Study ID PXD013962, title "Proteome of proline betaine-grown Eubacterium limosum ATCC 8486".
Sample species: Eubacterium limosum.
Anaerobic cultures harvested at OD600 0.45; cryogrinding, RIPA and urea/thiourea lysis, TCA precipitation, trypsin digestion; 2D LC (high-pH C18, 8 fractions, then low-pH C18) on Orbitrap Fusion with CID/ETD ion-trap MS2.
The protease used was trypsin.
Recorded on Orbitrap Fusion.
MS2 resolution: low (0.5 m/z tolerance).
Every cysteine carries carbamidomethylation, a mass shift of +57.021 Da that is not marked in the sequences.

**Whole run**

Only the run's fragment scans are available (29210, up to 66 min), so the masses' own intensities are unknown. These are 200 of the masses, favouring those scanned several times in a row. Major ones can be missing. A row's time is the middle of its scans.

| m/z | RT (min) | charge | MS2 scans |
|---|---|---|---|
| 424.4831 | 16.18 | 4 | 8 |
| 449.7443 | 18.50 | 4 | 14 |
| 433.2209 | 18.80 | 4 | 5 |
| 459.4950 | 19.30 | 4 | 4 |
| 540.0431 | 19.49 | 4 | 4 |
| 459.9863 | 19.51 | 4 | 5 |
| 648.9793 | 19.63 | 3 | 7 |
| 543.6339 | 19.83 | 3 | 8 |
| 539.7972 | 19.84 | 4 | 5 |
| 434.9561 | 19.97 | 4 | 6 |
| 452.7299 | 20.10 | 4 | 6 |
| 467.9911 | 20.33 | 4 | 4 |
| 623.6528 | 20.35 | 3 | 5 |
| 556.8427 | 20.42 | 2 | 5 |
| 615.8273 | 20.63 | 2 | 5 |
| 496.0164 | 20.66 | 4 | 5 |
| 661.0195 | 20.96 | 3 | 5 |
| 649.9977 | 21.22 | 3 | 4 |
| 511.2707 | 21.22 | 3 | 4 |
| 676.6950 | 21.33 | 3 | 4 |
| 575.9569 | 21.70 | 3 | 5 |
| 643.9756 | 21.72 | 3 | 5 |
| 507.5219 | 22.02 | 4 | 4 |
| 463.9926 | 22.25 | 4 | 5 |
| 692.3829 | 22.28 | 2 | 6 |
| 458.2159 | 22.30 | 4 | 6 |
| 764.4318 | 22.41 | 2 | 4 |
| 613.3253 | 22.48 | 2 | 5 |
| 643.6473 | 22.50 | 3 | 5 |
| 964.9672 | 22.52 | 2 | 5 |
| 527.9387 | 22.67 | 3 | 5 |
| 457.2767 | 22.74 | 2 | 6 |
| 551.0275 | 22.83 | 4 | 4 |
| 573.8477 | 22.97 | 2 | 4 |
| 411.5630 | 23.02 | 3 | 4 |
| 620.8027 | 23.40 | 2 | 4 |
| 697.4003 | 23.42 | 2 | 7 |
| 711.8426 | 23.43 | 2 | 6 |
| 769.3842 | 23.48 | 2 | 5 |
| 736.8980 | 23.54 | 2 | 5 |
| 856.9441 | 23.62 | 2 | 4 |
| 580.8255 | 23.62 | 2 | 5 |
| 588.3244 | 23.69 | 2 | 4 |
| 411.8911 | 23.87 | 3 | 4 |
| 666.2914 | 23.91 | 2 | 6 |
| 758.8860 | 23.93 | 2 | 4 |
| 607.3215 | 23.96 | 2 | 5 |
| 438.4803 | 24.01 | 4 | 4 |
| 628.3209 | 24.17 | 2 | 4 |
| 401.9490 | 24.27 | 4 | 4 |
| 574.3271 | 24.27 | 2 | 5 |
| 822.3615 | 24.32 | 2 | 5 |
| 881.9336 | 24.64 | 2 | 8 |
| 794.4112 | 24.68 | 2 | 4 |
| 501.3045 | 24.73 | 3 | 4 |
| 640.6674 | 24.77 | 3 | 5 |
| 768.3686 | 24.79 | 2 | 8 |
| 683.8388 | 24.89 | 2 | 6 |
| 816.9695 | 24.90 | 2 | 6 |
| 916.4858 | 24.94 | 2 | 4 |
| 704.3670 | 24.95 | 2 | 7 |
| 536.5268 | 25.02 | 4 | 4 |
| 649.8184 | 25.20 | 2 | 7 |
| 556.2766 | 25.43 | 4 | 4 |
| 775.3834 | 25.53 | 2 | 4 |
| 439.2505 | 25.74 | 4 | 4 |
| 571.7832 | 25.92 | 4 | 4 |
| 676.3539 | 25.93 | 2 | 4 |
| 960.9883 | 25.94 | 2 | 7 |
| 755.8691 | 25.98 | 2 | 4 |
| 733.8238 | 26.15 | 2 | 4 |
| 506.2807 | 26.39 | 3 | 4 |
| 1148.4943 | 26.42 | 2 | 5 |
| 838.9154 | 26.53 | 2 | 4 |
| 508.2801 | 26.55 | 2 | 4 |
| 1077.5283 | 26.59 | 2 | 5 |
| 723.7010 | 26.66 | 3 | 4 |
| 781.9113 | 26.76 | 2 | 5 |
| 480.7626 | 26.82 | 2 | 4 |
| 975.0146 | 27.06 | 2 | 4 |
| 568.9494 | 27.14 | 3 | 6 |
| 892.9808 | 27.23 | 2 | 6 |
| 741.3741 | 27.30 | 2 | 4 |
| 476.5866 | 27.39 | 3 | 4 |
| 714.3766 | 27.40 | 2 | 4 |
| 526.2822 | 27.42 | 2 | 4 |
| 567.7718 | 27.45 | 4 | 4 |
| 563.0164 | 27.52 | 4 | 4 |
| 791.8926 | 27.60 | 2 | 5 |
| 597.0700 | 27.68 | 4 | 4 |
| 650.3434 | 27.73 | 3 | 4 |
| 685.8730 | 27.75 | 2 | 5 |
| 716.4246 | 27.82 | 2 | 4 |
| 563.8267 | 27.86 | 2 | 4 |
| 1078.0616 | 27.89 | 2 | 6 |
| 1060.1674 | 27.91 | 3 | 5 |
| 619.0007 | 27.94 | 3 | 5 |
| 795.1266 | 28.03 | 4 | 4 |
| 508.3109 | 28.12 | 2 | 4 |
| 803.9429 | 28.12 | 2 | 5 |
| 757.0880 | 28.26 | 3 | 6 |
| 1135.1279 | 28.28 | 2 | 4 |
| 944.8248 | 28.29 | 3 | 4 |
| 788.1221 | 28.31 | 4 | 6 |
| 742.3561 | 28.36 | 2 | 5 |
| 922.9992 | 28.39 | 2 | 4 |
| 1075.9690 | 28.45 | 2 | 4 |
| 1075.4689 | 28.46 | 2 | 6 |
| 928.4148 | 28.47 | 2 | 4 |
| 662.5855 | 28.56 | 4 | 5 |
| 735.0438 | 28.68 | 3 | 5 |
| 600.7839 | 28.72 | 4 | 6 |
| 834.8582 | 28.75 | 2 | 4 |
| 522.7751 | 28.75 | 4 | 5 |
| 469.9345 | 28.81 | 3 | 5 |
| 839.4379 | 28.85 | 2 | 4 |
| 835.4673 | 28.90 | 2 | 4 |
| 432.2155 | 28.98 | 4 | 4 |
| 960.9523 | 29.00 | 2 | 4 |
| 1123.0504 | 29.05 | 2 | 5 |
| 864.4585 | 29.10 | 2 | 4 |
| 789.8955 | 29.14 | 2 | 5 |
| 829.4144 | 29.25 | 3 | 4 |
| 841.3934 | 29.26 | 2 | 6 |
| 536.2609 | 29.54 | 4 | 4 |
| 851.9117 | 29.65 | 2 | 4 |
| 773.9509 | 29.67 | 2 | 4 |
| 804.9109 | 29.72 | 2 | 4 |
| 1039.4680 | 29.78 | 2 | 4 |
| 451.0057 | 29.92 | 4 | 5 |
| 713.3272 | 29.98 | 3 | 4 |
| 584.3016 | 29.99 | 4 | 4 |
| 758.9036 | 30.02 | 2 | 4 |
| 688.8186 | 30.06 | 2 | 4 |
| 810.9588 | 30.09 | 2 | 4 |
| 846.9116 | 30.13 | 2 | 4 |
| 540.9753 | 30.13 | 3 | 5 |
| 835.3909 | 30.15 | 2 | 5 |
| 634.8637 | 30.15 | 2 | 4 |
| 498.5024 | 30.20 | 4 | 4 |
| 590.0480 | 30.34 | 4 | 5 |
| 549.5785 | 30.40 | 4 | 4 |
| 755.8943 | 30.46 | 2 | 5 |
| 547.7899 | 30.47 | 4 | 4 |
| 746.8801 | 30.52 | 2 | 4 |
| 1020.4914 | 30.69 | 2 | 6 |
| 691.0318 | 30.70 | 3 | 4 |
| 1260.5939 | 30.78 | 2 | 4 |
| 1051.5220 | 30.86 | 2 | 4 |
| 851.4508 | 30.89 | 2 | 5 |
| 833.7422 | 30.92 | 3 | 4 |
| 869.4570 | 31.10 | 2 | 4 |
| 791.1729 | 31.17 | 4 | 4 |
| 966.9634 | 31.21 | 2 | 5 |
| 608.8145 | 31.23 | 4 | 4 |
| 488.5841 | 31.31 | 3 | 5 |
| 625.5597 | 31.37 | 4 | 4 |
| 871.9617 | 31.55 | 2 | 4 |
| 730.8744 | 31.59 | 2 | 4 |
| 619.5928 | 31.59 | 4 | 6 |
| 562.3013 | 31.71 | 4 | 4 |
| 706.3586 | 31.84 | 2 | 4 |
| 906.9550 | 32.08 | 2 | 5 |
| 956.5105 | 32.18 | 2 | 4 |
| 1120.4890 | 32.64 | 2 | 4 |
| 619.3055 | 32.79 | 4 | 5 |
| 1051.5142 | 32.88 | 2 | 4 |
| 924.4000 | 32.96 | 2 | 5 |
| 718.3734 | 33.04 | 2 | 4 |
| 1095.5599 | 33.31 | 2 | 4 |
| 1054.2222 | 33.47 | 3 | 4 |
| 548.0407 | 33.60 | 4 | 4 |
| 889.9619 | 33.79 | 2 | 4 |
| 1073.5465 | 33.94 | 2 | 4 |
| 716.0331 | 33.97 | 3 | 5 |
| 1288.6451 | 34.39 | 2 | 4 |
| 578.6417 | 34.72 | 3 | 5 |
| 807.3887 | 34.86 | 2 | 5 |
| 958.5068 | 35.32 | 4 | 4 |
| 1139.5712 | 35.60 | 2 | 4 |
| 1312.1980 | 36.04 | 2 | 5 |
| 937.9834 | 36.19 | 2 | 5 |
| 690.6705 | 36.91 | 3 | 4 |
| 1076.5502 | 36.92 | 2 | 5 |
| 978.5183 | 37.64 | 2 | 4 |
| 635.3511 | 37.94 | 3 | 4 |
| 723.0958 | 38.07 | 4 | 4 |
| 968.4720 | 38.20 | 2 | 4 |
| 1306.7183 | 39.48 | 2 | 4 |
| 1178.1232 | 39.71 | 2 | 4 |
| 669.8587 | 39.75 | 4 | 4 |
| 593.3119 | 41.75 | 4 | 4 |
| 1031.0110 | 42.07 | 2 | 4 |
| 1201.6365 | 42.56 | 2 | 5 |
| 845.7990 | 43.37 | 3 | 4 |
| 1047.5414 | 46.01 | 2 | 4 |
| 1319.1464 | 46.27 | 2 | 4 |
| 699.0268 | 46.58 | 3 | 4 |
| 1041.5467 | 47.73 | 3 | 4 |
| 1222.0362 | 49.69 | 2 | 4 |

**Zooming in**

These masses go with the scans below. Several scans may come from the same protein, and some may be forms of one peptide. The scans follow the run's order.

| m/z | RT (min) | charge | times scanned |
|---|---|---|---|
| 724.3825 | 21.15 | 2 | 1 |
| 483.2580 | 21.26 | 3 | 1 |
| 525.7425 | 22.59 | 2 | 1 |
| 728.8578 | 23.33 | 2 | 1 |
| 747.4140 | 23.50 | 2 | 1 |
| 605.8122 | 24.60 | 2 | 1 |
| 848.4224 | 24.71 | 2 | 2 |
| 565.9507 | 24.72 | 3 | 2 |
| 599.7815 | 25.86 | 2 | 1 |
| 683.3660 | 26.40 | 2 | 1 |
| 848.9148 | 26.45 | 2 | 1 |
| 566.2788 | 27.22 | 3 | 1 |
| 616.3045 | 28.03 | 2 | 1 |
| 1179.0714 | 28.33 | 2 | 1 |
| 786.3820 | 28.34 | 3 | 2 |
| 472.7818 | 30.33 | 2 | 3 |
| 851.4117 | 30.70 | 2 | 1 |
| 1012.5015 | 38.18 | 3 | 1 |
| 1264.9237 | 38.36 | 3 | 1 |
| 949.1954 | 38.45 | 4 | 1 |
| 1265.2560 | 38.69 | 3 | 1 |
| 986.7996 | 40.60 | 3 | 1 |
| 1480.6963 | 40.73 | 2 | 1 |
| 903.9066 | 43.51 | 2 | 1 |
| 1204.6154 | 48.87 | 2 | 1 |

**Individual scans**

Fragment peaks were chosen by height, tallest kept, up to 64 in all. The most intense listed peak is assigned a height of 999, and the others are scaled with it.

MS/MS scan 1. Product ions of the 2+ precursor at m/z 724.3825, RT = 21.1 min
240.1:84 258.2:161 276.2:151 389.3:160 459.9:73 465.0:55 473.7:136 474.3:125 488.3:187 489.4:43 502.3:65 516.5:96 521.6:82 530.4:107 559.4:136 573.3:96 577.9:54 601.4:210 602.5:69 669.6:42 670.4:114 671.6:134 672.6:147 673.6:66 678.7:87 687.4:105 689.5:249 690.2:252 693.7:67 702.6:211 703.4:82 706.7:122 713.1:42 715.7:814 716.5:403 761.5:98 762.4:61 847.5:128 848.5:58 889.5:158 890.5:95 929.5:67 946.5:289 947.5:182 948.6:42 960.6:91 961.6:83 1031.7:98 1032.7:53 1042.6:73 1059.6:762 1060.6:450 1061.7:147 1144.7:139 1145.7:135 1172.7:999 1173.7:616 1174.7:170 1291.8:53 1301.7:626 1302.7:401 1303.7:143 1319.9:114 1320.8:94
Candidate: RTTEICQGLIEK, probability 99%
Annotated peaks: 240.1 -> b2-H2O | 258.2 -> b2 | 276.2 -> y2 | 389.3 -> y3 | 488.3 -> b4 | 489.4 -> b4 13C | 502.3 -> y4 | 530.4 -> b9^2 | 559.4 -> y5 | 573.3 -> a5 | 601.4 -> b5 | 602.5 -> b5 13C | 669.6 -> y6-H2O | 670.4 -> y6-NH3 | 687.4 -> y6 | 715.7 -> precursor-H2O^2 | 761.5 -> b6 | 762.4 -> b6 13C | 847.5 -> y7 | 848.5 -> y7 13C | 889.5 -> b7 | 890.5 -> b7 13C | 929.5 -> b8-NH3 | 946.5 -> b8 | 947.5 -> b8 13C | 960.6 -> y8 | 1042.6 -> b9-NH3 | 1059.6 -> b9 | 1060.6 -> b9 13C | 1144.7 -> a10 | 1172.7 -> b10 | 1173.7 -> b10 13C | 1291.8 -> y11 | 1301.7 -> b11 | 1302.7 -> b11 13C

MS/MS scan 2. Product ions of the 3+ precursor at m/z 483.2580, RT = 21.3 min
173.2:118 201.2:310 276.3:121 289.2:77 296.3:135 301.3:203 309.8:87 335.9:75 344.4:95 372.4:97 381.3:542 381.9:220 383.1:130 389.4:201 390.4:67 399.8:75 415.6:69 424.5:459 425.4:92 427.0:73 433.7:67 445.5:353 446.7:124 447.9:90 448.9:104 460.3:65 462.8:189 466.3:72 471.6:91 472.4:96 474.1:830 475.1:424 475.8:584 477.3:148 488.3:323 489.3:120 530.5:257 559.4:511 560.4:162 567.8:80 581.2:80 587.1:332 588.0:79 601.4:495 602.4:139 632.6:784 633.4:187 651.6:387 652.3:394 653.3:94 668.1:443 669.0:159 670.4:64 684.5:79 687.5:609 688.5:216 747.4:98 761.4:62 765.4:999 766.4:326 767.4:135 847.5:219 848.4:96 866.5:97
The same neutral mass as scan 1, at another charge and at about the same time. Shared peaks include that scan's b5, b6, b9^2, y2, y3, y5, y6 and y7.
Candidate: RTTEICQGLIEK, probability 99%
Annotated peaks: 276.3 -> y2 | 301.3 -> b5^2 | 344.4 -> y6^2 | 381.3 -> b6^2 | 389.4 -> y3 | 390.4 -> y3 13C | 424.5 -> y7^2 | 445.5 -> b7^2 | 460.3 -> a4 | 474.1 -> b8^2 | 477.3 -> precursor-H2O^3 | 488.3 -> b4 | 489.3 -> b4 13C | 530.5 -> b9^2 | 559.4 -> y5 | 560.4 -> y5 13C | 587.1 -> b10^2 | 601.4 -> b5 | 602.4 -> b5 13C | 651.6 -> b11^2 | 670.4 -> y6-NH3 | 687.5 -> y6 | 688.5 -> y6 13C | 761.4 -> b6 | 847.5 -> y7 | 848.4 -> y7 13C

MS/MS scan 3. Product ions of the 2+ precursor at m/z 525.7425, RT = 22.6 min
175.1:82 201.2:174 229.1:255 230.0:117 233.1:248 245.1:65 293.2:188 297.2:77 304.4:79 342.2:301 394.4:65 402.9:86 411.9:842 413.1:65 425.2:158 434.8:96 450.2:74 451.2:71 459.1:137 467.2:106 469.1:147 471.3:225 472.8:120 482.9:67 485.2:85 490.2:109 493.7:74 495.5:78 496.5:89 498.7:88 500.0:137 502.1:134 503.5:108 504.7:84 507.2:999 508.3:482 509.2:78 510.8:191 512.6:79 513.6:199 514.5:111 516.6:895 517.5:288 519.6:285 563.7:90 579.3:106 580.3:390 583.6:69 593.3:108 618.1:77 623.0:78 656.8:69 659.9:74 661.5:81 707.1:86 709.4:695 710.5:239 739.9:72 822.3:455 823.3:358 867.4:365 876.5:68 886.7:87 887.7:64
Candidate: DLLEEM(+15.99)ER, probability 99%
Annotated peaks: 175.1 -> y1 | 201.2 -> a2 | 229.1 -> b2 | 304.4 -> y2 | 342.2 -> b3 | 411.9 -> y6^2 | 451.2 -> y3 | 471.3 -> b4 | 516.6 -> precursor-H2O^2 | 580.3 -> y4 | 709.4 -> y5 | 710.5 -> y5 13C | 822.3 -> y6 | 876.5 -> b7

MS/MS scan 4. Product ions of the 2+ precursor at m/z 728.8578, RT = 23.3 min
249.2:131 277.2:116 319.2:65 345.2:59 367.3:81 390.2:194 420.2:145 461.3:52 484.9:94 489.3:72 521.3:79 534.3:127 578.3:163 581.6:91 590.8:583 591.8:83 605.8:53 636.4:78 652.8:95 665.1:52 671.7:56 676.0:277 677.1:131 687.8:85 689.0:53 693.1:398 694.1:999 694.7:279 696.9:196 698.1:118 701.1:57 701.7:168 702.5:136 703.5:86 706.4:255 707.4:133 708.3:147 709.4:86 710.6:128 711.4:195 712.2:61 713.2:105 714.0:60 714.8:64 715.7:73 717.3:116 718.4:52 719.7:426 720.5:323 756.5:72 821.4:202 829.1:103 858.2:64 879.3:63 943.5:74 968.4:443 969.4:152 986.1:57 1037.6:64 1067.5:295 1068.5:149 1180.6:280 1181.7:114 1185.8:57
Candidate: YILVM(+15.99)DQGTTGSR, probability 99%
Annotated peaks: 249.2 -> a2 | 277.2 -> b2 | 319.2 -> y3 | 390.2 -> b3 | 420.2 -> y4 | 461.3 -> a4 | 484.9 -> y9^2 | 489.3 -> b4 | 521.3 -> y5 | 534.3 -> y10^2 | 578.3 -> y6 | 590.8 -> y11^2 | 636.4 -> b5 | 706.4 -> y7 | 707.4 -> y7 13C | 719.7 -> precursor-H2O^2 | 821.4 -> y8 | 879.3 -> b7 | 968.4 -> y9 | 969.4 -> y9 13C | 1037.6 -> b9 | 1067.5 -> y10 | 1068.5 -> y10 13C | 1180.6 -> y11 | 1181.7 -> y11 13C

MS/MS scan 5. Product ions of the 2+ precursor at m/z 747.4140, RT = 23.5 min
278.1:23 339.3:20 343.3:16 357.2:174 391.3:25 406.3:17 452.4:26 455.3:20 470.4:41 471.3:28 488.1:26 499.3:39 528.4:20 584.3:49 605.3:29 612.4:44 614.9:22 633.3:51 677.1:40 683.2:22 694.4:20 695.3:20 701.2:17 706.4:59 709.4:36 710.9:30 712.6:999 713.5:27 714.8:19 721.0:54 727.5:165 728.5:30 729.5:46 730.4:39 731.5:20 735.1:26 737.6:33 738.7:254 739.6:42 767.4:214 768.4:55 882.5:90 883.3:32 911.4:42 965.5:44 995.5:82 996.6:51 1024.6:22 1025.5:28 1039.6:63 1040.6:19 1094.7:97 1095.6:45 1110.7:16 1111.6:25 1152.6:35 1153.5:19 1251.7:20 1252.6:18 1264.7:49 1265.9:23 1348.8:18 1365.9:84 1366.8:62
Candidate: KTGLVIDPTYSATK, probability 99%
Annotated peaks: 406.3 -> y4 | 499.3 -> b5 | 612.4 -> b6 | 709.4 -> b7-H2O | 727.5 -> b7 | 728.5 -> b7 13C | 738.7 -> precursor-H2O^2 | 767.4 -> y7 | 768.4 -> y7 13C | 882.5 -> y8 | 883.3 -> y8 13C | 995.5 -> y9 | 996.6 -> y9 13C | 1094.7 -> y10 | 1095.6 -> y10 13C | 1264.7 -> y12 | 1265.9 -> y12 13C | 1365.9 -> y13 | 1366.8 -> y13 13C

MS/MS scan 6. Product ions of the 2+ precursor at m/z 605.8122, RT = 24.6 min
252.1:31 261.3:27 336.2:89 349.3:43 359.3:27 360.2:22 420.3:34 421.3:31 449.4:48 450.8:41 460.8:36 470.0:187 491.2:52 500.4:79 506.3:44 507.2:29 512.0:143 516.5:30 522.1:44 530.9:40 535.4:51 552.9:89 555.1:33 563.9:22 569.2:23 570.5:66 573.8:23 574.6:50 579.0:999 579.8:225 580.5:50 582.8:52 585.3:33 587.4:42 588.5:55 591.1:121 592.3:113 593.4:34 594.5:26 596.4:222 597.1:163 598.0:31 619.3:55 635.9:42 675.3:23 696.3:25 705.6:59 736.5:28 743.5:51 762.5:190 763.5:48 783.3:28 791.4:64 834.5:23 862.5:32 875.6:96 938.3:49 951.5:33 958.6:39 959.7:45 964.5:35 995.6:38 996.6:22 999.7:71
Candidate: GMM(+15.99)IGITAATTK, probability 85%; GM(+15.99)MIGITAATTK, probability 15%
Annotated peaks, assuming the first: 336.2 -> b3 | 349.3 -> y3 | 420.3 -> y4 | 491.2 -> y5 | 506.3 -> b5 | 512.0 -> y10^2 | 619.3 -> b6 | 762.5 -> y8 | 791.4 -> b8 | 834.5 -> a9 | 862.5 -> b9 | 875.6 -> y9

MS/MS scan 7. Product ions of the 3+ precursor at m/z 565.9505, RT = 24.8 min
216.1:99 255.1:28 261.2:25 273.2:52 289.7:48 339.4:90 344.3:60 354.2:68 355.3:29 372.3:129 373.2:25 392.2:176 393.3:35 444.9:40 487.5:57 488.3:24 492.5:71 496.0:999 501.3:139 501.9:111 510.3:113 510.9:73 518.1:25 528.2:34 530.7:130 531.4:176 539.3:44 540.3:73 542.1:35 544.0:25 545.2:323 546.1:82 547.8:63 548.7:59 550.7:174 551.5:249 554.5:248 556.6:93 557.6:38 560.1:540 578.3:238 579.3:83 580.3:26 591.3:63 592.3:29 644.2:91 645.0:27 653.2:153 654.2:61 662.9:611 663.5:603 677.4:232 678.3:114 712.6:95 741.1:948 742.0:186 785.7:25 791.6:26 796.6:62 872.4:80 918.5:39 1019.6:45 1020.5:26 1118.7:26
Candidate: NTGVPVHNSIVWGCR, probability 99%
Annotated peaks: 216.1 -> b2 | 255.1 -> b3-H2O | 273.2 -> b3 | 289.7 -> y4^2 | 339.4 -> y5^2 | 354.2 -> b4-H2O | 372.3 -> b4 | 373.2 -> b4 13C | 392.2 -> y3 | 393.3 -> y3 13C | 496.0 -> y8^2 | 501.3 -> b10-H2O^2 | 510.3 -> b10^2 | 550.7 -> b11-H2O^2 | 578.3 -> y4 | 579.3 -> y4 13C | 653.2 -> b12^2 | 662.9 -> y11^2 | 677.4 -> y5 | 678.3 -> y5 13C | 712.6 -> y12^2 | 741.1 -> y13^2 | 791.6 -> y14^2 | 1019.6 -> b10 | 1020.5 -> b10 13C | 1118.7 -> b11

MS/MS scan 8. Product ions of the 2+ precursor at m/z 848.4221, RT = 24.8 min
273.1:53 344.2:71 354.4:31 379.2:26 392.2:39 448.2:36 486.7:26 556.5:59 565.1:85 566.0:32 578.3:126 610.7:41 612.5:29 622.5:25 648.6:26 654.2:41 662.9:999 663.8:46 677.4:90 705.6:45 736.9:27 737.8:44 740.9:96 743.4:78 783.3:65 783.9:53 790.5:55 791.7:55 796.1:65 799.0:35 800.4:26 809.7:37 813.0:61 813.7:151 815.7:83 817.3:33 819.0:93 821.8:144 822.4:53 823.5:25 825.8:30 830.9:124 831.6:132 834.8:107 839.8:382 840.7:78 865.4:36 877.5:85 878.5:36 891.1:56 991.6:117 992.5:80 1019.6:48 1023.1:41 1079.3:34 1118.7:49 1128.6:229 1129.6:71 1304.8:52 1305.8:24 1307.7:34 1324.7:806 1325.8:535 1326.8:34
Same neutral mass as scan 7, at another charge and at about the same time. The peaks in common include that scan's b3, b10, b11, y3, y4, y5, y11^2 and y13^2.
Candidate: NTGVPVHNSIVWGCR, probability 99%
Annotated peaks: 273.1 -> b3 | 344.2 -> a4 | 392.2 -> y3 | 565.1 -> y9^2 | 578.3 -> y4 | 662.9 -> y11^2 | 677.4 -> y5 | 705.6 -> b7 | 740.9 -> y13^2 | 790.5 -> y6 | 839.8 -> precursor-H2O^2 | 877.5 -> y7 | 991.6 -> y8 | 992.5 -> y8 13C | 1019.6 -> b10 | 1118.7 -> b11 | 1128.6 -> y9 | 1129.6 -> y9 13C | 1304.8 -> b12 | 1305.8 -> b12 13C | 1307.7 -> y11-NH3 | 1324.7 -> y11 | 1325.8 -> y11 13C

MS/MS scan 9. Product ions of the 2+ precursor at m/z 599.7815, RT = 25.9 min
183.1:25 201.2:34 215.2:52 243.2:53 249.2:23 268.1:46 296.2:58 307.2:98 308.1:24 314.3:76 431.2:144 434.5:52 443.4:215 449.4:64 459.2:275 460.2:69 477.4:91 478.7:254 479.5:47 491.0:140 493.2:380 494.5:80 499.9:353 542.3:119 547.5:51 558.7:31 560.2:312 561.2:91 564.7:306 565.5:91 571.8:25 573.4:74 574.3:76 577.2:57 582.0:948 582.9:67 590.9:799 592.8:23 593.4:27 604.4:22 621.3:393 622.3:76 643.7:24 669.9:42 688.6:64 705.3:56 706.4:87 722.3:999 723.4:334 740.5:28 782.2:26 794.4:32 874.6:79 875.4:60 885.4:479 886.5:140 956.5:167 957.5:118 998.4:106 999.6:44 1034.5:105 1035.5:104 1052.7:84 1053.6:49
Candidate: EALYTQWCK, probability 99%
Annotated peaks: 183.1 -> b2-H2O | 201.2 -> b2 | 296.2 -> b3-H2O | 307.2 -> y2 | 314.3 -> b3 | 443.4 -> y6^2 | 459.2 -> b4-H2O | 460.2 -> b4-H2O 13C | 477.4 -> b4 | 493.2 -> y3 | 499.9 -> y7^2 | 560.2 -> b5-H2O | 561.2 -> b5-H2O 13C | 590.9 -> precursor-H2O^2 | 621.3 -> y4 | 622.3 -> y4 13C | 705.3 -> y5-NH3 | 706.4 -> b6 | 722.3 -> y5 | 723.4 -> y5 13C | 885.4 -> y6 | 886.5 -> y6 13C | 998.4 -> y7 | 999.6 -> y7 13C | 1034.5 -> b8-H2O

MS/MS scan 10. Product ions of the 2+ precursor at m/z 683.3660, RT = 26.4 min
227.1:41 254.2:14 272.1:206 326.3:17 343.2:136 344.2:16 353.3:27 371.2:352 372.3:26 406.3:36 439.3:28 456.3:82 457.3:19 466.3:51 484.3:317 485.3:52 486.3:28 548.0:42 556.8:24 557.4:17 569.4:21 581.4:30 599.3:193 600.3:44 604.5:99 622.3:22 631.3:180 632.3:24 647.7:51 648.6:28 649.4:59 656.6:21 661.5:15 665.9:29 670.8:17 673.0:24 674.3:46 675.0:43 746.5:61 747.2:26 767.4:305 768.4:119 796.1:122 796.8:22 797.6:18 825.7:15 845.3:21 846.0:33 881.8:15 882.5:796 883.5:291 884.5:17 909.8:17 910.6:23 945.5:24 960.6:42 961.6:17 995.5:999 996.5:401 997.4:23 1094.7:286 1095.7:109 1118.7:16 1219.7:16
Against scan 5, this peptide measures about 128.10 Da lighter. Shared peaks include that scan's y4, y7, y8, y9 and y10. Moved by the same mass: scan 5's b5 to 371.2 (b4 here), b6 to 484.3 (b5 here), b7 to 599.3 (b6 here).
Candidate: TGLVIDPTYSATK, probability 99%
Annotated peaks: 272.1 -> b3 | 343.2 -> a4 | 353.3 -> b4-H2O | 371.2 -> b4 | 372.3 -> b4 13C | 406.3 -> y4 | 456.3 -> a5 | 466.3 -> b5-H2O | 484.3 -> b5 | 485.3 -> b5 13C | 548.0 -> y10^2 | 569.4 -> y5 | 581.4 -> b6-H2O | 599.3 -> b6 | 600.3 -> b6 13C | 604.5 -> y11^2 | 767.4 -> y7 | 768.4 -> y7 13C | 797.6 -> b8 | 882.5 -> y8 | 883.5 -> y8 13C | 960.6 -> b9 | 961.6 -> b9 13C | 995.5 -> y9 | 996.5 -> y9 13C | 1094.7 -> y10 | 1095.7 -> y10 13C | 1219.7 -> b12

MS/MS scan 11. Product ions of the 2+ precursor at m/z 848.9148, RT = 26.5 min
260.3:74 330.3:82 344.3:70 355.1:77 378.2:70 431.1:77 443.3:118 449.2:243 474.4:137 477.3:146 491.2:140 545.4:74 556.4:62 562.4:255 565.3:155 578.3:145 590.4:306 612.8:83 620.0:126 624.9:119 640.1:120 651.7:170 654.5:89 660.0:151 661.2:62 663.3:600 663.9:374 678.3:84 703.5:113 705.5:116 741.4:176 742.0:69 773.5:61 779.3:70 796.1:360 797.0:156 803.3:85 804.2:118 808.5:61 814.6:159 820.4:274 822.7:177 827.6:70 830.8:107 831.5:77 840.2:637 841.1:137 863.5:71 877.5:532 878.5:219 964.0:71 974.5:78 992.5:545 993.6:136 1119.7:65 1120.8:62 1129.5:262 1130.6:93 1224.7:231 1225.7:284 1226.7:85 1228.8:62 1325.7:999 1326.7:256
Compared with scan 7, this peptide measures about 0.99 Da heavier. The peaks in common include that scan's y4, y11^2 and y13^2.
Candidate: NTGVPVHN(+0.98)SIVWGCR, probability 98%
Annotated peaks: 344.3 -> a4 | 355.1 -> b4-NH3 | 556.4 -> y9-H2O^2 | 565.3 -> y9^2 | 578.3 -> y4 | 654.5 -> y11-H2O^2 | 663.3 -> y11^2 | 705.5 -> b7 | 741.4 -> y13^2 | 773.5 -> y6-NH3 | 803.3 -> b8-NH3 | 820.4 -> b8 | 840.2 -> precursor-H2O^2 | 877.5 -> y7 | 878.5 -> y7 13C | 974.5 -> y8-H2O | 992.5 -> y8 | 993.6 -> y8 13C | 1119.7 -> b11 | 1129.5 -> y9 | 1130.6 -> y9 13C | 1228.8 -> y10 | 1325.7 -> y11 | 1326.7 -> y11 13C

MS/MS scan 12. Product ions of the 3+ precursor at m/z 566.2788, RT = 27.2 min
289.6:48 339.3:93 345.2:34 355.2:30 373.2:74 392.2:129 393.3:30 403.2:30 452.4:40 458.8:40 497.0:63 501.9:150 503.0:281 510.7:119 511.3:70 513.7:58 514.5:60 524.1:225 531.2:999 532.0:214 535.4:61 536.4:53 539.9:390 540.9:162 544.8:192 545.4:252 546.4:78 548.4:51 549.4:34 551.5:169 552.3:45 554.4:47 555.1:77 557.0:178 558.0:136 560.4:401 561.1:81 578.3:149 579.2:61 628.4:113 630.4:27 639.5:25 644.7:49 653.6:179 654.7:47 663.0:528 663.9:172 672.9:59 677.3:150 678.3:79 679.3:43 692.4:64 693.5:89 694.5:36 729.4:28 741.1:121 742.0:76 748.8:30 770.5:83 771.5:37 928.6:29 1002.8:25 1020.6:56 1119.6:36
The same neutral mass as scan 11, at another charge. A modification may sit on another residue here, which would move the fragments between the two sites. The peaks in common include that scan's b11, y4, y11^2 and y13^2.
Candidate: N(+0.98)TGVPVHNSIVWGCR, probability 80%
Annotated peaks: 339.3 -> y5^2 | 355.2 -> b4-H2O | 373.2 -> b4 | 392.2 -> y3 | 393.3 -> y3 13C | 501.9 -> b10-H2O^2 | 510.7 -> b10^2 | 551.5 -> b11-H2O^2 | 578.3 -> y4 | 579.2 -> y4 13C | 653.6 -> b12^2 | 663.0 -> y11^2 | 677.3 -> y5 | 678.3 -> y5 13C | 741.1 -> y13^2 | 1020.6 -> b10 | 1119.6 -> b11

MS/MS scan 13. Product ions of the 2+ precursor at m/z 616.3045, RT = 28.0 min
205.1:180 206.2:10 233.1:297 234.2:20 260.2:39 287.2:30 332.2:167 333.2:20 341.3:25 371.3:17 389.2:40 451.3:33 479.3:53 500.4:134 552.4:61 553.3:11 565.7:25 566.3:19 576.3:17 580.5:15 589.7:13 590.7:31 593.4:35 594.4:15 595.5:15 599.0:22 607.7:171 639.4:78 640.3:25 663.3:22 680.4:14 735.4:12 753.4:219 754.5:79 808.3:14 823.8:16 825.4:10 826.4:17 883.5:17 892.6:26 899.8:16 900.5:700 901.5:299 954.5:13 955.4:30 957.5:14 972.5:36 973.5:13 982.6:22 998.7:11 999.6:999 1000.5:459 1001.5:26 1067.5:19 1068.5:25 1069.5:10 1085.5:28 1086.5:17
Candidate: TMVFNSYELK, probability 99%
Annotated peaks: 205.1 -> a2 | 233.1 -> b2 | 260.2 -> y2 | 332.2 -> b3 | 389.2 -> y3 | 451.3 -> a4 | 479.3 -> b4 | 500.4 -> y8^2 | 552.4 -> y4 | 553.3 -> y4 13C | 593.4 -> b5 | 594.4 -> b5 13C | 607.7 -> precursor-H2O^2 | 639.4 -> y5 | 640.3 -> y5 13C | 663.3 -> b6-NH3 | 680.4 -> b6 | 753.4 -> y6 | 754.5 -> y6 13C | 900.5 -> y7 | 901.5 -> y7 13C | 955.4 -> b8-NH3 | 972.5 -> b8 | 973.5 -> b8 13C | 982.6 -> y8-NH3 | 999.6 -> y8 | 1000.5 -> y8 13C | 1068.5 -> b9-NH3 | 1069.5 -> b9-NH3 13C | 1085.5 -> b9 | 1086.5 -> b9 13C

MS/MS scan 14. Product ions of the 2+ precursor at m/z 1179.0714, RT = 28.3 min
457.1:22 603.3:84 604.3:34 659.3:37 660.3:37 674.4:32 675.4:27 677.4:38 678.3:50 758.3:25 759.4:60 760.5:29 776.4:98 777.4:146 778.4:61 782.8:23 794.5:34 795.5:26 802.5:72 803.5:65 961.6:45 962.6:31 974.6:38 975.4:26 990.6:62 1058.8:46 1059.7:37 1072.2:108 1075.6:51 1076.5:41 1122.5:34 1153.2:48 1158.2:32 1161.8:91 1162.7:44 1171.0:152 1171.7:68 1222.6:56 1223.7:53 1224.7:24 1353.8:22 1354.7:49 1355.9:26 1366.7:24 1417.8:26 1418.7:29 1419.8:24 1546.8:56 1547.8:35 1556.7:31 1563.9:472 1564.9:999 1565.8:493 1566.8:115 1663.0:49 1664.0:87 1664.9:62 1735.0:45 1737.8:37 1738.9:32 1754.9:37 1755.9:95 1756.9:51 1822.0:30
Candidate: NTYGTSAVPLMFTGDKAPETEK, probability 99%
Annotated peaks: 603.3 -> y5 | 604.3 -> y5 13C | 674.4 -> y6 | 678.3 -> b7-NH3 | 776.4 -> b8-H2O | 777.4 -> b8-NH3 | 778.4 -> b8-NH3 13C | 794.5 -> b8 | 802.5 -> y7 | 961.6 -> y18^2 | 974.6 -> y9 | 975.4 -> y9 13C | 1075.6 -> y10 | 1076.5 -> y10 13C | 1171.0 -> precursor-NH3^2 | 1222.6 -> y11 | 1223.7 -> y11 13C | 1353.8 -> y12 | 1366.7 -> b13-NH3 | 1546.8 -> y14-NH3 | 1547.8 -> y14-NH3 13C | 1563.9 -> y14 | 1663.0 -> y15 | 1737.8 -> b17-NH3 | 1738.9 -> b17-NH3 13C | 1754.9 -> b17

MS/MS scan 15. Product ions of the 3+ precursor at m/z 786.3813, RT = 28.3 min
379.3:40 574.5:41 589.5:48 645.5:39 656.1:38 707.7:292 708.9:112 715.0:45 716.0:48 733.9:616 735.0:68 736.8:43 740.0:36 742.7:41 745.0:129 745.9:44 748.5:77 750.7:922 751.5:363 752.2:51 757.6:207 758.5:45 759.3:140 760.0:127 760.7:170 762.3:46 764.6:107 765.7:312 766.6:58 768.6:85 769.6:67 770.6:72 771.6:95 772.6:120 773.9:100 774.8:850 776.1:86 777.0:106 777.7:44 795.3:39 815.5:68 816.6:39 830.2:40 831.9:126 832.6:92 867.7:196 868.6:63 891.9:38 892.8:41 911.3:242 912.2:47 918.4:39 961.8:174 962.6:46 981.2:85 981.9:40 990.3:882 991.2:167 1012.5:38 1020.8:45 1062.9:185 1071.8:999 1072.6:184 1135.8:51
Candidate: NTYGTSAVPLMFTGDKAPETEK, probability 90%
Annotated peaks: 379.3 -> b3 | 733.9 -> y13^2 | 831.9 -> y15^2 | 867.7 -> y16^2 | 911.3 -> y17^2 | 961.8 -> y18^2 | 981.2 -> y19-H2O^2 | 990.3 -> y19^2 | 1071.8 -> y20^2

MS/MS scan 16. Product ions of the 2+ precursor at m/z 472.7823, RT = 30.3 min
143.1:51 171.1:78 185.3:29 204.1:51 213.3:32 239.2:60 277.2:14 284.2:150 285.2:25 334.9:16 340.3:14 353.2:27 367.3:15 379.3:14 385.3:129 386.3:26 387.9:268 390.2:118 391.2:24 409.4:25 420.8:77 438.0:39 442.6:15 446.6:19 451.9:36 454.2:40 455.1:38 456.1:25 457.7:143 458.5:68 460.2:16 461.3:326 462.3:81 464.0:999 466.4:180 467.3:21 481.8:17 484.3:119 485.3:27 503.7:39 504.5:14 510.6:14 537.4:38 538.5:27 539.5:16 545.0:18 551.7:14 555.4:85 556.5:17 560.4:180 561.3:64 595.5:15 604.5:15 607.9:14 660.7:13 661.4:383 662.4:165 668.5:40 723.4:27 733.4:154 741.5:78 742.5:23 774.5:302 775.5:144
Candidate: GLLTVAWGK, probability 99%
Annotated peaks: 143.1 -> a2 | 171.1 -> b2 | 204.1 -> y2 | 284.2 -> b3 | 385.3 -> b4 | 386.3 -> b4 13C | 387.9 -> y7^2 | 390.2 -> y3 | 391.2 -> y3 13C | 461.3 -> y4 | 462.3 -> y4 13C | 464.0 -> precursor-H2O^2 | 466.4 -> b5-H2O | 467.3 -> b5-H2O 13C | 484.3 -> b5 | 485.3 -> b5 13C | 537.4 -> b6-H2O | 555.4 -> b6 | 556.5 -> b6 13C | 560.4 -> y5 | 561.3 -> y5 13C | 661.4 -> y6 | 662.4 -> y6 13C | 723.4 -> b7-H2O | 741.5 -> b7 | 742.5 -> b7 13C | 774.5 -> y7 | 775.5 -> y7 13C

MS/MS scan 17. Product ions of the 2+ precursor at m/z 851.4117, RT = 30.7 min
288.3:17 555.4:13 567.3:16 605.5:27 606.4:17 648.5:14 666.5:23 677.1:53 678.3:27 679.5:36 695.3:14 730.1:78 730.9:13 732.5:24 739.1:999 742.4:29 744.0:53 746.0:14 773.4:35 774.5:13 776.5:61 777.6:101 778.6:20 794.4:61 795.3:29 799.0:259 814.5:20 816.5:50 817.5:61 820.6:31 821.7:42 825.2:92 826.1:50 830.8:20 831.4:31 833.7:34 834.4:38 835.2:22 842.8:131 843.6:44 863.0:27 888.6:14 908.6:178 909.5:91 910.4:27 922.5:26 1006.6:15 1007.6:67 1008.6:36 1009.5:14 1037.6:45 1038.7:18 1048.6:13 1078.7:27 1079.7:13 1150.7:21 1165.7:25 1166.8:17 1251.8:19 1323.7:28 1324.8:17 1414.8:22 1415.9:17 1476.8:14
Candidate: NTYGTSAVPLMFTGDK, probability 90%
Annotated peaks: 744.0 -> y14^2 | 776.5 -> b8-H2O | 777.6 -> b8-NH3 | 778.6 -> b8-NH3 13C | 842.8 -> precursor-H2O^2 | 908.6 -> y8 | 909.5 -> y8 13C | 1007.6 -> y9 | 1008.6 -> y9 13C | 1078.7 -> y10 | 1079.7 -> y10 13C | 1165.7 -> y11 | 1166.8 -> y11 13C | 1323.7 -> y13 | 1324.8 -> y13 13C

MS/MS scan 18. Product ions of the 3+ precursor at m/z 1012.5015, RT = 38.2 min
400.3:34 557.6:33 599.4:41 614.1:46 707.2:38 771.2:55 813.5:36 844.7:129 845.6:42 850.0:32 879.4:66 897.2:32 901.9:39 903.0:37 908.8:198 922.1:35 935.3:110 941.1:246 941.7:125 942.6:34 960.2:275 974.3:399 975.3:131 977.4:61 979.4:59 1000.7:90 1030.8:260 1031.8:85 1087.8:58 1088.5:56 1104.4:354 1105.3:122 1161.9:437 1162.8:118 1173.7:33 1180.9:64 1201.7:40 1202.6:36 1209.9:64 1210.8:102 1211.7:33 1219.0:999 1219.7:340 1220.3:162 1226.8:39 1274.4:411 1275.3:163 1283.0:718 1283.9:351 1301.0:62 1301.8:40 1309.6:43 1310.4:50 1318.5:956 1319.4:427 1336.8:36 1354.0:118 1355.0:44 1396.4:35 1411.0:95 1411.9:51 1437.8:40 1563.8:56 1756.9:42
Candidate: VDGGAAQNDFLMQFQADILNCNVIRPK via the M+1 peak, probability 75%; VDGGAAQNDFLMQFQ(+0.98)ADILNCNVIRPK, probability 10%; VDGGAAQNDFLMQ(+0.98)FQADILNCNVIRPK, probability 5%
Annotated peaks, assuming the first: 599.4 -> b7 | 614.1 -> y10^2 | 707.2 -> y12^2 | 771.2 -> y13^2 | 844.7 -> y14^2 | 908.8 -> y15^2 | 922.1 -> y24^3 | 941.1 -> y25^3 | 974.3 -> y16^2 | 979.4 -> y26^3 | 1000.7 -> y8 | 1030.8 -> y17^2 | 1088.5 -> b11 | 1104.4 -> y18^2 | 1161.9 -> y19^2 | 1219.0 -> y20^2 | 1219.7 -> b12 | 1226.8 -> y10 | 1283.0 -> y21^2 | 1318.5 -> y22^2 or b24^2 | 1354.0 -> y23^2 | 1396.4 -> b25^2 | 1411.0 -> y25^2

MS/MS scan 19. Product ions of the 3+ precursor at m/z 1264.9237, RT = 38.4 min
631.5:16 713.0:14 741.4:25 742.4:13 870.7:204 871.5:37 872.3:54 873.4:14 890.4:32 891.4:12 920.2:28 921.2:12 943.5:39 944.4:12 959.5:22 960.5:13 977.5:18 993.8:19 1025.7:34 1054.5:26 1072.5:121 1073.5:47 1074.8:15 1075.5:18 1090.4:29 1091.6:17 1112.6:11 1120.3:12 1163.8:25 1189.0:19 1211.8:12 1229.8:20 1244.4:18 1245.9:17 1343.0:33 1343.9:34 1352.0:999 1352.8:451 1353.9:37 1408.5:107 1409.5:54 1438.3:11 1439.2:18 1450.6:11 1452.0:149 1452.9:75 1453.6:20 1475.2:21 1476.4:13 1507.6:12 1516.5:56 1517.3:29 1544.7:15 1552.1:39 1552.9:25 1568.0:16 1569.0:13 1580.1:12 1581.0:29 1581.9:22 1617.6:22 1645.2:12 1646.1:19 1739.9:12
Candidate: AADTEAMAESIPDNGGLYFVPAFTGLGAPHWNMNAR via the M+1 peak, probability 60%; AADTEAMAESIPDN(+0.98)GGLYFVPAFTGLGAPHWNMNAR, probability 25%
Annotated peaks, assuming the first: 870.7 -> y16^2 | 872.3 -> b9-H2O | 873.4 -> b9-H2O 13C | 890.4 -> b9 | 891.4 -> b9 13C | 920.2 -> y17^2 | 959.5 -> b10-H2O | 960.5 -> b10-H2O 13C | 1025.7 -> y8 | 1072.5 -> b11-H2O | 1073.5 -> b11-H2O 13C | 1090.4 -> b11 | 1091.6 -> b11 13C | 1352.0 -> y25^2 | 1408.5 -> y26^2 | 1452.0 -> y27^2 | 1516.5 -> y28^2 | 1552.1 -> y29^2 | 1617.6 -> y30^2

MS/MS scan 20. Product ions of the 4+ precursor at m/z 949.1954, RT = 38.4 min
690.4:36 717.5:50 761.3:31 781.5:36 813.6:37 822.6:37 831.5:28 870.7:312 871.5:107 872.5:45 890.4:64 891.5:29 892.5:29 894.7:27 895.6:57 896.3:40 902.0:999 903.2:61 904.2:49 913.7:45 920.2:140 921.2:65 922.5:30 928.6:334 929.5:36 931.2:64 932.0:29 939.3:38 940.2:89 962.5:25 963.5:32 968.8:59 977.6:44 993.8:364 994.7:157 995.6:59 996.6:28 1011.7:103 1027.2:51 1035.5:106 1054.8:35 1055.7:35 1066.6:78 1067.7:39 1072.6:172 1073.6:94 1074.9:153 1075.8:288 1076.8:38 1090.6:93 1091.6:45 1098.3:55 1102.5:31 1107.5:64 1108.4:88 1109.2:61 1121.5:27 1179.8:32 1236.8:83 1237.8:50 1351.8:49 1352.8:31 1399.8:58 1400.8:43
Candidate: AADTEAMAESIPDNGGLYFVPAFTGLGAPHWNMNAR via the M+2 peak, probability 80%; AADTEAMAESIPDN(+0.98)GGLYFVPAFTGLGAPHWNMNAR via the M+1 peak, probability 5%
Annotated peaks, assuming the first: 690.4 -> b7 | 761.3 -> b8 | 870.7 -> y16^2 | 890.4 -> b9 | 891.5 -> b9 13C | 920.2 -> y17^2 | 928.6 -> y7 | 929.5 -> y7 13C | 993.8 -> y18^2 | 1072.6 -> b11-H2O | 1073.6 -> b11-H2O 13C | 1074.9 -> y19^2 | 1075.8 -> b21^2 | 1090.6 -> b11 | 1091.6 -> b11 13C | 1236.8 -> y23-H2O^2 | 1351.8 -> y25^2

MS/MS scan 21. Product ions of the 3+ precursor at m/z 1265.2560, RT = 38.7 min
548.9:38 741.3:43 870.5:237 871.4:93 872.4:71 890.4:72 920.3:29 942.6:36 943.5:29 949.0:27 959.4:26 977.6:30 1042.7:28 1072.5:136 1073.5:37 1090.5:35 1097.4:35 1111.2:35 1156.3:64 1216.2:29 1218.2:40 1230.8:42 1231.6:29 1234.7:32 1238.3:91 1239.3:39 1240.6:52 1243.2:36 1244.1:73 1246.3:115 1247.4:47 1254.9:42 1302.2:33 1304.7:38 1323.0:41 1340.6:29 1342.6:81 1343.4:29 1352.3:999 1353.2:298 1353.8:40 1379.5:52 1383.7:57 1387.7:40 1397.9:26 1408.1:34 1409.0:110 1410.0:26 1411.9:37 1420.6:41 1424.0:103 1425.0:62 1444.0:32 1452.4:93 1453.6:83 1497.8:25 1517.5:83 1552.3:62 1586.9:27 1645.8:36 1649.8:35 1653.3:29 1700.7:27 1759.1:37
Candidate: AADTEAMAESIPDN(+0.98)GGLYFVPAFTGLGAPHWNMNAR via the M+1 peak, probability 50%; AADTEAMAESIPDNGGLYFVPAFTGLGAPHWN(+0.98)MNAR via the M+1 peak, probability 20%; AADTEAMAESIPDNGGLYFVPAFTGLGAPHWNMN(+0.98)AR via the M+1 peak, probability 20%
Annotated peaks, assuming the first: 548.9 -> y9^2 | 870.5 -> y16^2 | 890.4 -> b9 | 959.4 -> b10-H2O | 1072.5 -> b11-H2O | 1073.5 -> b11-H2O 13C | 1090.5 -> b11 | 1246.3 -> y23^2 | 1352.3 -> y25^2 | 1409.0 -> y26^2 | 1424.0 -> b29-H2O^2 | 1452.4 -> y27^2 | 1552.3 -> y29^2 | 1653.3 -> y31^2

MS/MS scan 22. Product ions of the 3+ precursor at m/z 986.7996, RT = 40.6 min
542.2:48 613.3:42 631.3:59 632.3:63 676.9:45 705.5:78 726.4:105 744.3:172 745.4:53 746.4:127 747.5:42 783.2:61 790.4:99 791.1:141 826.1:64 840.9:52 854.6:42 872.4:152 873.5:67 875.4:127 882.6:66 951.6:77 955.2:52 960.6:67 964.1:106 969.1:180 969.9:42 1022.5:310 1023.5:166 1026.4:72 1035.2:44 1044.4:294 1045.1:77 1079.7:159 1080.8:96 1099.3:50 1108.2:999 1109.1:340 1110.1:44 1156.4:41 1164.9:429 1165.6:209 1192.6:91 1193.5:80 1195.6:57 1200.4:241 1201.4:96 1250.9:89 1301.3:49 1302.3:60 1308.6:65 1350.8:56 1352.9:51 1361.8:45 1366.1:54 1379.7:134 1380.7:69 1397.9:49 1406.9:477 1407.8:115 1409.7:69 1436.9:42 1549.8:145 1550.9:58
Candidate: DIETTALGACYLAGLGCGIFENEDQIK, probability 99%
Annotated peaks: 542.2 -> b5-H2O | 613.3 -> b6-H2O | 631.3 -> b6 | 632.3 -> y5 | 676.9 -> y11^2 | 705.5 -> y12^2 | 726.4 -> b7-H2O | 744.3 -> b7 | 745.4 -> b7 13C | 746.4 -> y6 | 747.5 -> y6 13C | 790.4 -> y14^2 | 826.1 -> y15^2 | 872.4 -> b9 | 875.4 -> y7 | 882.6 -> y16^2 | 964.1 -> y17^2 | 969.1 -> b19^2 | 1022.5 -> y8 | 1023.5 -> y8 13C | 1044.4 -> y18^2 | 1079.7 -> y19^2 | 1108.2 -> y20^2 | 1164.9 -> y21^2 | 1192.6 -> y10 | 1193.5 -> y10 13C | 1195.6 -> b11 | 1200.4 -> y22^2 | 1250.9 -> y23^2 | 1301.3 -> y24^2 | 1308.6 -> b12 | 1379.7 -> b13 | 1380.7 -> b13 13C | 1406.9 -> b26^2 | 1409.7 -> y12 | 1549.8 -> b15 | 1550.9 -> b15 13C

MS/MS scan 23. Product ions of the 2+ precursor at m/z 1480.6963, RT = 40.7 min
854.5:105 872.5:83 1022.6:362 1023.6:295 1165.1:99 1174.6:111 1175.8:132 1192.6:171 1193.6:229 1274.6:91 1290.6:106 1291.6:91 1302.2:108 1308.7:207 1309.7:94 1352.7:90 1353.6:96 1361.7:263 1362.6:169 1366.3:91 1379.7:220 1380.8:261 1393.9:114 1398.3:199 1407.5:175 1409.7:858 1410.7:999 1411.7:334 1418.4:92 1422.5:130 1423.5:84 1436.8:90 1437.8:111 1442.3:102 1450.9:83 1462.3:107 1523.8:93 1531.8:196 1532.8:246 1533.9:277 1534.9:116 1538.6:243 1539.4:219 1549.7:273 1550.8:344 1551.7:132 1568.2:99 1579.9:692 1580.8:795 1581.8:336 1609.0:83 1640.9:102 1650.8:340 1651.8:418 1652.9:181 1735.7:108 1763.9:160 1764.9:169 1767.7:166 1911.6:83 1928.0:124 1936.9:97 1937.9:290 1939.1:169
Candidate: DIETTALGACYLAGLGCGIFEN(+0.98)EDQIK via the M+1 peak, probability 70%; DIETTALGACYLAGLGCGIFENEDQ(+0.98)IK via the M+1 peak, probability 10%; DIETTALGACYLAGLGCGIFENEDQIK via the M+2 peak, probability 5%
Annotated peaks, assuming the first: 854.5 -> b9-H2O | 872.5 -> b9 | 1165.1 -> y21^2 | 1193.6 -> y10 | 1290.6 -> b12-H2O | 1291.6 -> b12-H2O 13C | 1308.7 -> b12 | 1309.7 -> b12 13C | 1353.6 -> y11 | 1361.7 -> b13-H2O | 1362.6 -> b13-H2O 13C | 1366.3 -> y25^2 | 1379.7 -> b13 | 1410.7 -> y12 | 1411.7 -> y12 13C | 1436.8 -> b14 | 1523.8 -> y13 | 1531.8 -> b15-H2O | 1549.7 -> b15 | 1580.8 -> y14 | 1581.8 -> y14 13C | 1651.8 -> y15 | 1652.9 -> y15 13C | 1764.9 -> y16 | 1928.0 -> y17 | 1936.9 -> b19

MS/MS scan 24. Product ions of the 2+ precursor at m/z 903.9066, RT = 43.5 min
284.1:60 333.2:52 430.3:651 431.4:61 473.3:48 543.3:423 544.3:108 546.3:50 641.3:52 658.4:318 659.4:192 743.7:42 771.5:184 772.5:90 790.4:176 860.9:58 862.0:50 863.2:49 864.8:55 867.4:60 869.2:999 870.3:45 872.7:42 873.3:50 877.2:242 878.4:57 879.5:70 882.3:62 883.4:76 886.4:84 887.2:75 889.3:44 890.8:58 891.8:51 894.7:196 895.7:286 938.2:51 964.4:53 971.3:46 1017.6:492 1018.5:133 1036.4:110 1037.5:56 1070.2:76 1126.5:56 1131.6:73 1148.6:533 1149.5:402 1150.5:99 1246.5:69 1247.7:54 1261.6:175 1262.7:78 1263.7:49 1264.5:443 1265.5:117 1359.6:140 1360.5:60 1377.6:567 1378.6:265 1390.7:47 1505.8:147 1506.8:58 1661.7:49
Candidate: WDDELMDMLDLPWK, probability 98%
Annotated peaks: 284.1 -> b2-H2O | 333.2 -> y2 | 430.3 -> y3 | 431.4 -> y3 13C | 543.3 -> y4 | 544.3 -> y4 13C | 546.3 -> b4 | 641.3 -> b5-H2O | 658.4 -> y5 | 659.4 -> b5 | 771.5 -> y6 | 772.5 -> y6 13C | 790.4 -> b6 | 894.7 -> precursor-H2O^2 | 1017.6 -> y8 | 1018.5 -> y8 13C | 1036.4 -> b8 | 1037.5 -> b8 13C | 1148.6 -> y9 | 1246.5 -> b10-H2O | 1247.7 -> b10-H2O 13C | 1261.6 -> y10 | 1262.7 -> y10 13C | 1264.5 -> b10 | 1265.5 -> b10 13C | 1359.6 -> b11-H2O | 1360.5 -> b11-H2O 13C | 1377.6 -> b11 | 1378.6 -> b11 13C | 1390.7 -> y11 | 1505.8 -> y12 | 1506.8 -> y12 13C

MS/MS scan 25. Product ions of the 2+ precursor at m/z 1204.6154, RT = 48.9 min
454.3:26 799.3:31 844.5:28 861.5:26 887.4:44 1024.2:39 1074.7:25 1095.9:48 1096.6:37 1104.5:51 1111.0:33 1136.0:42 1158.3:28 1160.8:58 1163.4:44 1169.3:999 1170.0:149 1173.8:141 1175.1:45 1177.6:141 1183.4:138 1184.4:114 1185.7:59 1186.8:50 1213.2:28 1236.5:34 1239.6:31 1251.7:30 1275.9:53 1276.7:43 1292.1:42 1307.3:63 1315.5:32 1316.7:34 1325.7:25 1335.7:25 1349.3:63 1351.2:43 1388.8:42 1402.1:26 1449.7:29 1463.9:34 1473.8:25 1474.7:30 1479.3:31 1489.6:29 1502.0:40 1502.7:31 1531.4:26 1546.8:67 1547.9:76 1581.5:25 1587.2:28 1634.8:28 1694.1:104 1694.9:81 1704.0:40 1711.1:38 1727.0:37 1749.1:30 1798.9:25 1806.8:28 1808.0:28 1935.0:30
Candidate: AEN(+0.98)GDLLFGTIDSWLLWNLTK via the M+1 peak, probability 85%
Annotated peaks: 844.5 -> b8-NH3 | 861.5 -> b8 | 1160.8 -> y9 | 1275.9 -> y10 | 1276.7 -> y10 13C | 1316.7 -> b13-H2O | 1388.8 -> y11 | 1502.7 -> b14-H2O | 1546.8 -> y13 | 1547.9 -> y13 13C | 1694.1 -> y14

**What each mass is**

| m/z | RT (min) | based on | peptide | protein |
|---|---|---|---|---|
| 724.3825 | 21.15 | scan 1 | RTTEICQGLIEK | glpK |
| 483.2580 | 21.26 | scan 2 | RTTEICQGLIEK | glpK |
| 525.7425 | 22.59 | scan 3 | DLLEEM(+15.99)ER | glpK |
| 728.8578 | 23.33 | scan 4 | YILVM(+15.99)DQGTTGSR | glpK |
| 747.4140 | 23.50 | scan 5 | KTGLVIDPTYSATK | glpK |
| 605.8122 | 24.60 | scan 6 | GMM(+15.99)IGITAATTK (site uncertain) | glpK |
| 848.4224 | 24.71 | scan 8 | NTGVPVHNSIVWGCR | glpK |
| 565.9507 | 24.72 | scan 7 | NTGVPVHNSIVWGCR | glpK |
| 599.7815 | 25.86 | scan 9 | EALYTQWCK | glpK |
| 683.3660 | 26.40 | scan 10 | TGLVIDPTYSATK | glpK |
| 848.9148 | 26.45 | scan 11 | NTGVPVHN(+0.98)SIVWGCR | glpK |
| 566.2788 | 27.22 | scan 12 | N(+0.98)TGVPVHNSIVWGCR (uncertain) | glpK, if the peptide is right |
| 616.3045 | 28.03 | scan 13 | TMVFNSYELK | glpK |
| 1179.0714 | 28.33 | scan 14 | NTYGTSAVPLMFTGDKAPETEK | glpK |
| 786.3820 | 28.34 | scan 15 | NTYGTSAVPLMFTGDKAPETEK | glpK |
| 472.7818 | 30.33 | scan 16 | GLLTVAWGK | glpK |
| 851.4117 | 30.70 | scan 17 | NTYGTSAVPLMFTGDK | glpK |
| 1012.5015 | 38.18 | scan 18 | VDGGAAQNDFLMQFQADILNCNVIRPK via the M+1 peak (uncertain) | glpK |
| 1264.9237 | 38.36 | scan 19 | AADTEAMAESIPDNGGLYFVPAFTGLGAPHWNMNAR via the M+1 peak (uncertain) | glpK |
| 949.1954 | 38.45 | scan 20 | AADTEAMAESIPDNGGLYFVPAFTGLGAPHWNMNAR via the M+2 peak (uncertain) | glpK |
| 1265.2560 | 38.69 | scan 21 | AADTEAMAESIPDN(+0.98)GGLYFVPAFTGLGAPHWNMNAR via the M+1 peak (uncertain) | glpK |
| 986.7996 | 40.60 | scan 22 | DIETTALGACYLAGLGCGIFENEDQIK | glpK |
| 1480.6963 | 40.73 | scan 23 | DIETTALGACYLAGLGCGIFEN(+0.98)EDQIK via the M+1 peak (uncertain) | glpK |
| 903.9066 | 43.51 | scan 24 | WDDELMDMLDLPWK | glpK |
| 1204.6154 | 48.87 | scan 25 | AEN(+0.98)GDLLFGTIDSWLLWNLTK via the M+1 peak | glpK |

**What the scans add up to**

- Scans 1, 2, 3, 4, 5, 6, 7, 8, 9, 10, 11, 13, 14, 15, 16, 17, 18, 19, 20, 21, 22, 23, 24 and 25: 17 peptides of Glycerol kinase (glpK, A0AAC9QXC0). These scans cover residues 4-16, 91-117, 126-139, 154-174, 188-211, 261-291, 323-370, 387-394, 405-458 and 477-485 of its 494 residues. Scan 12 may belong here too.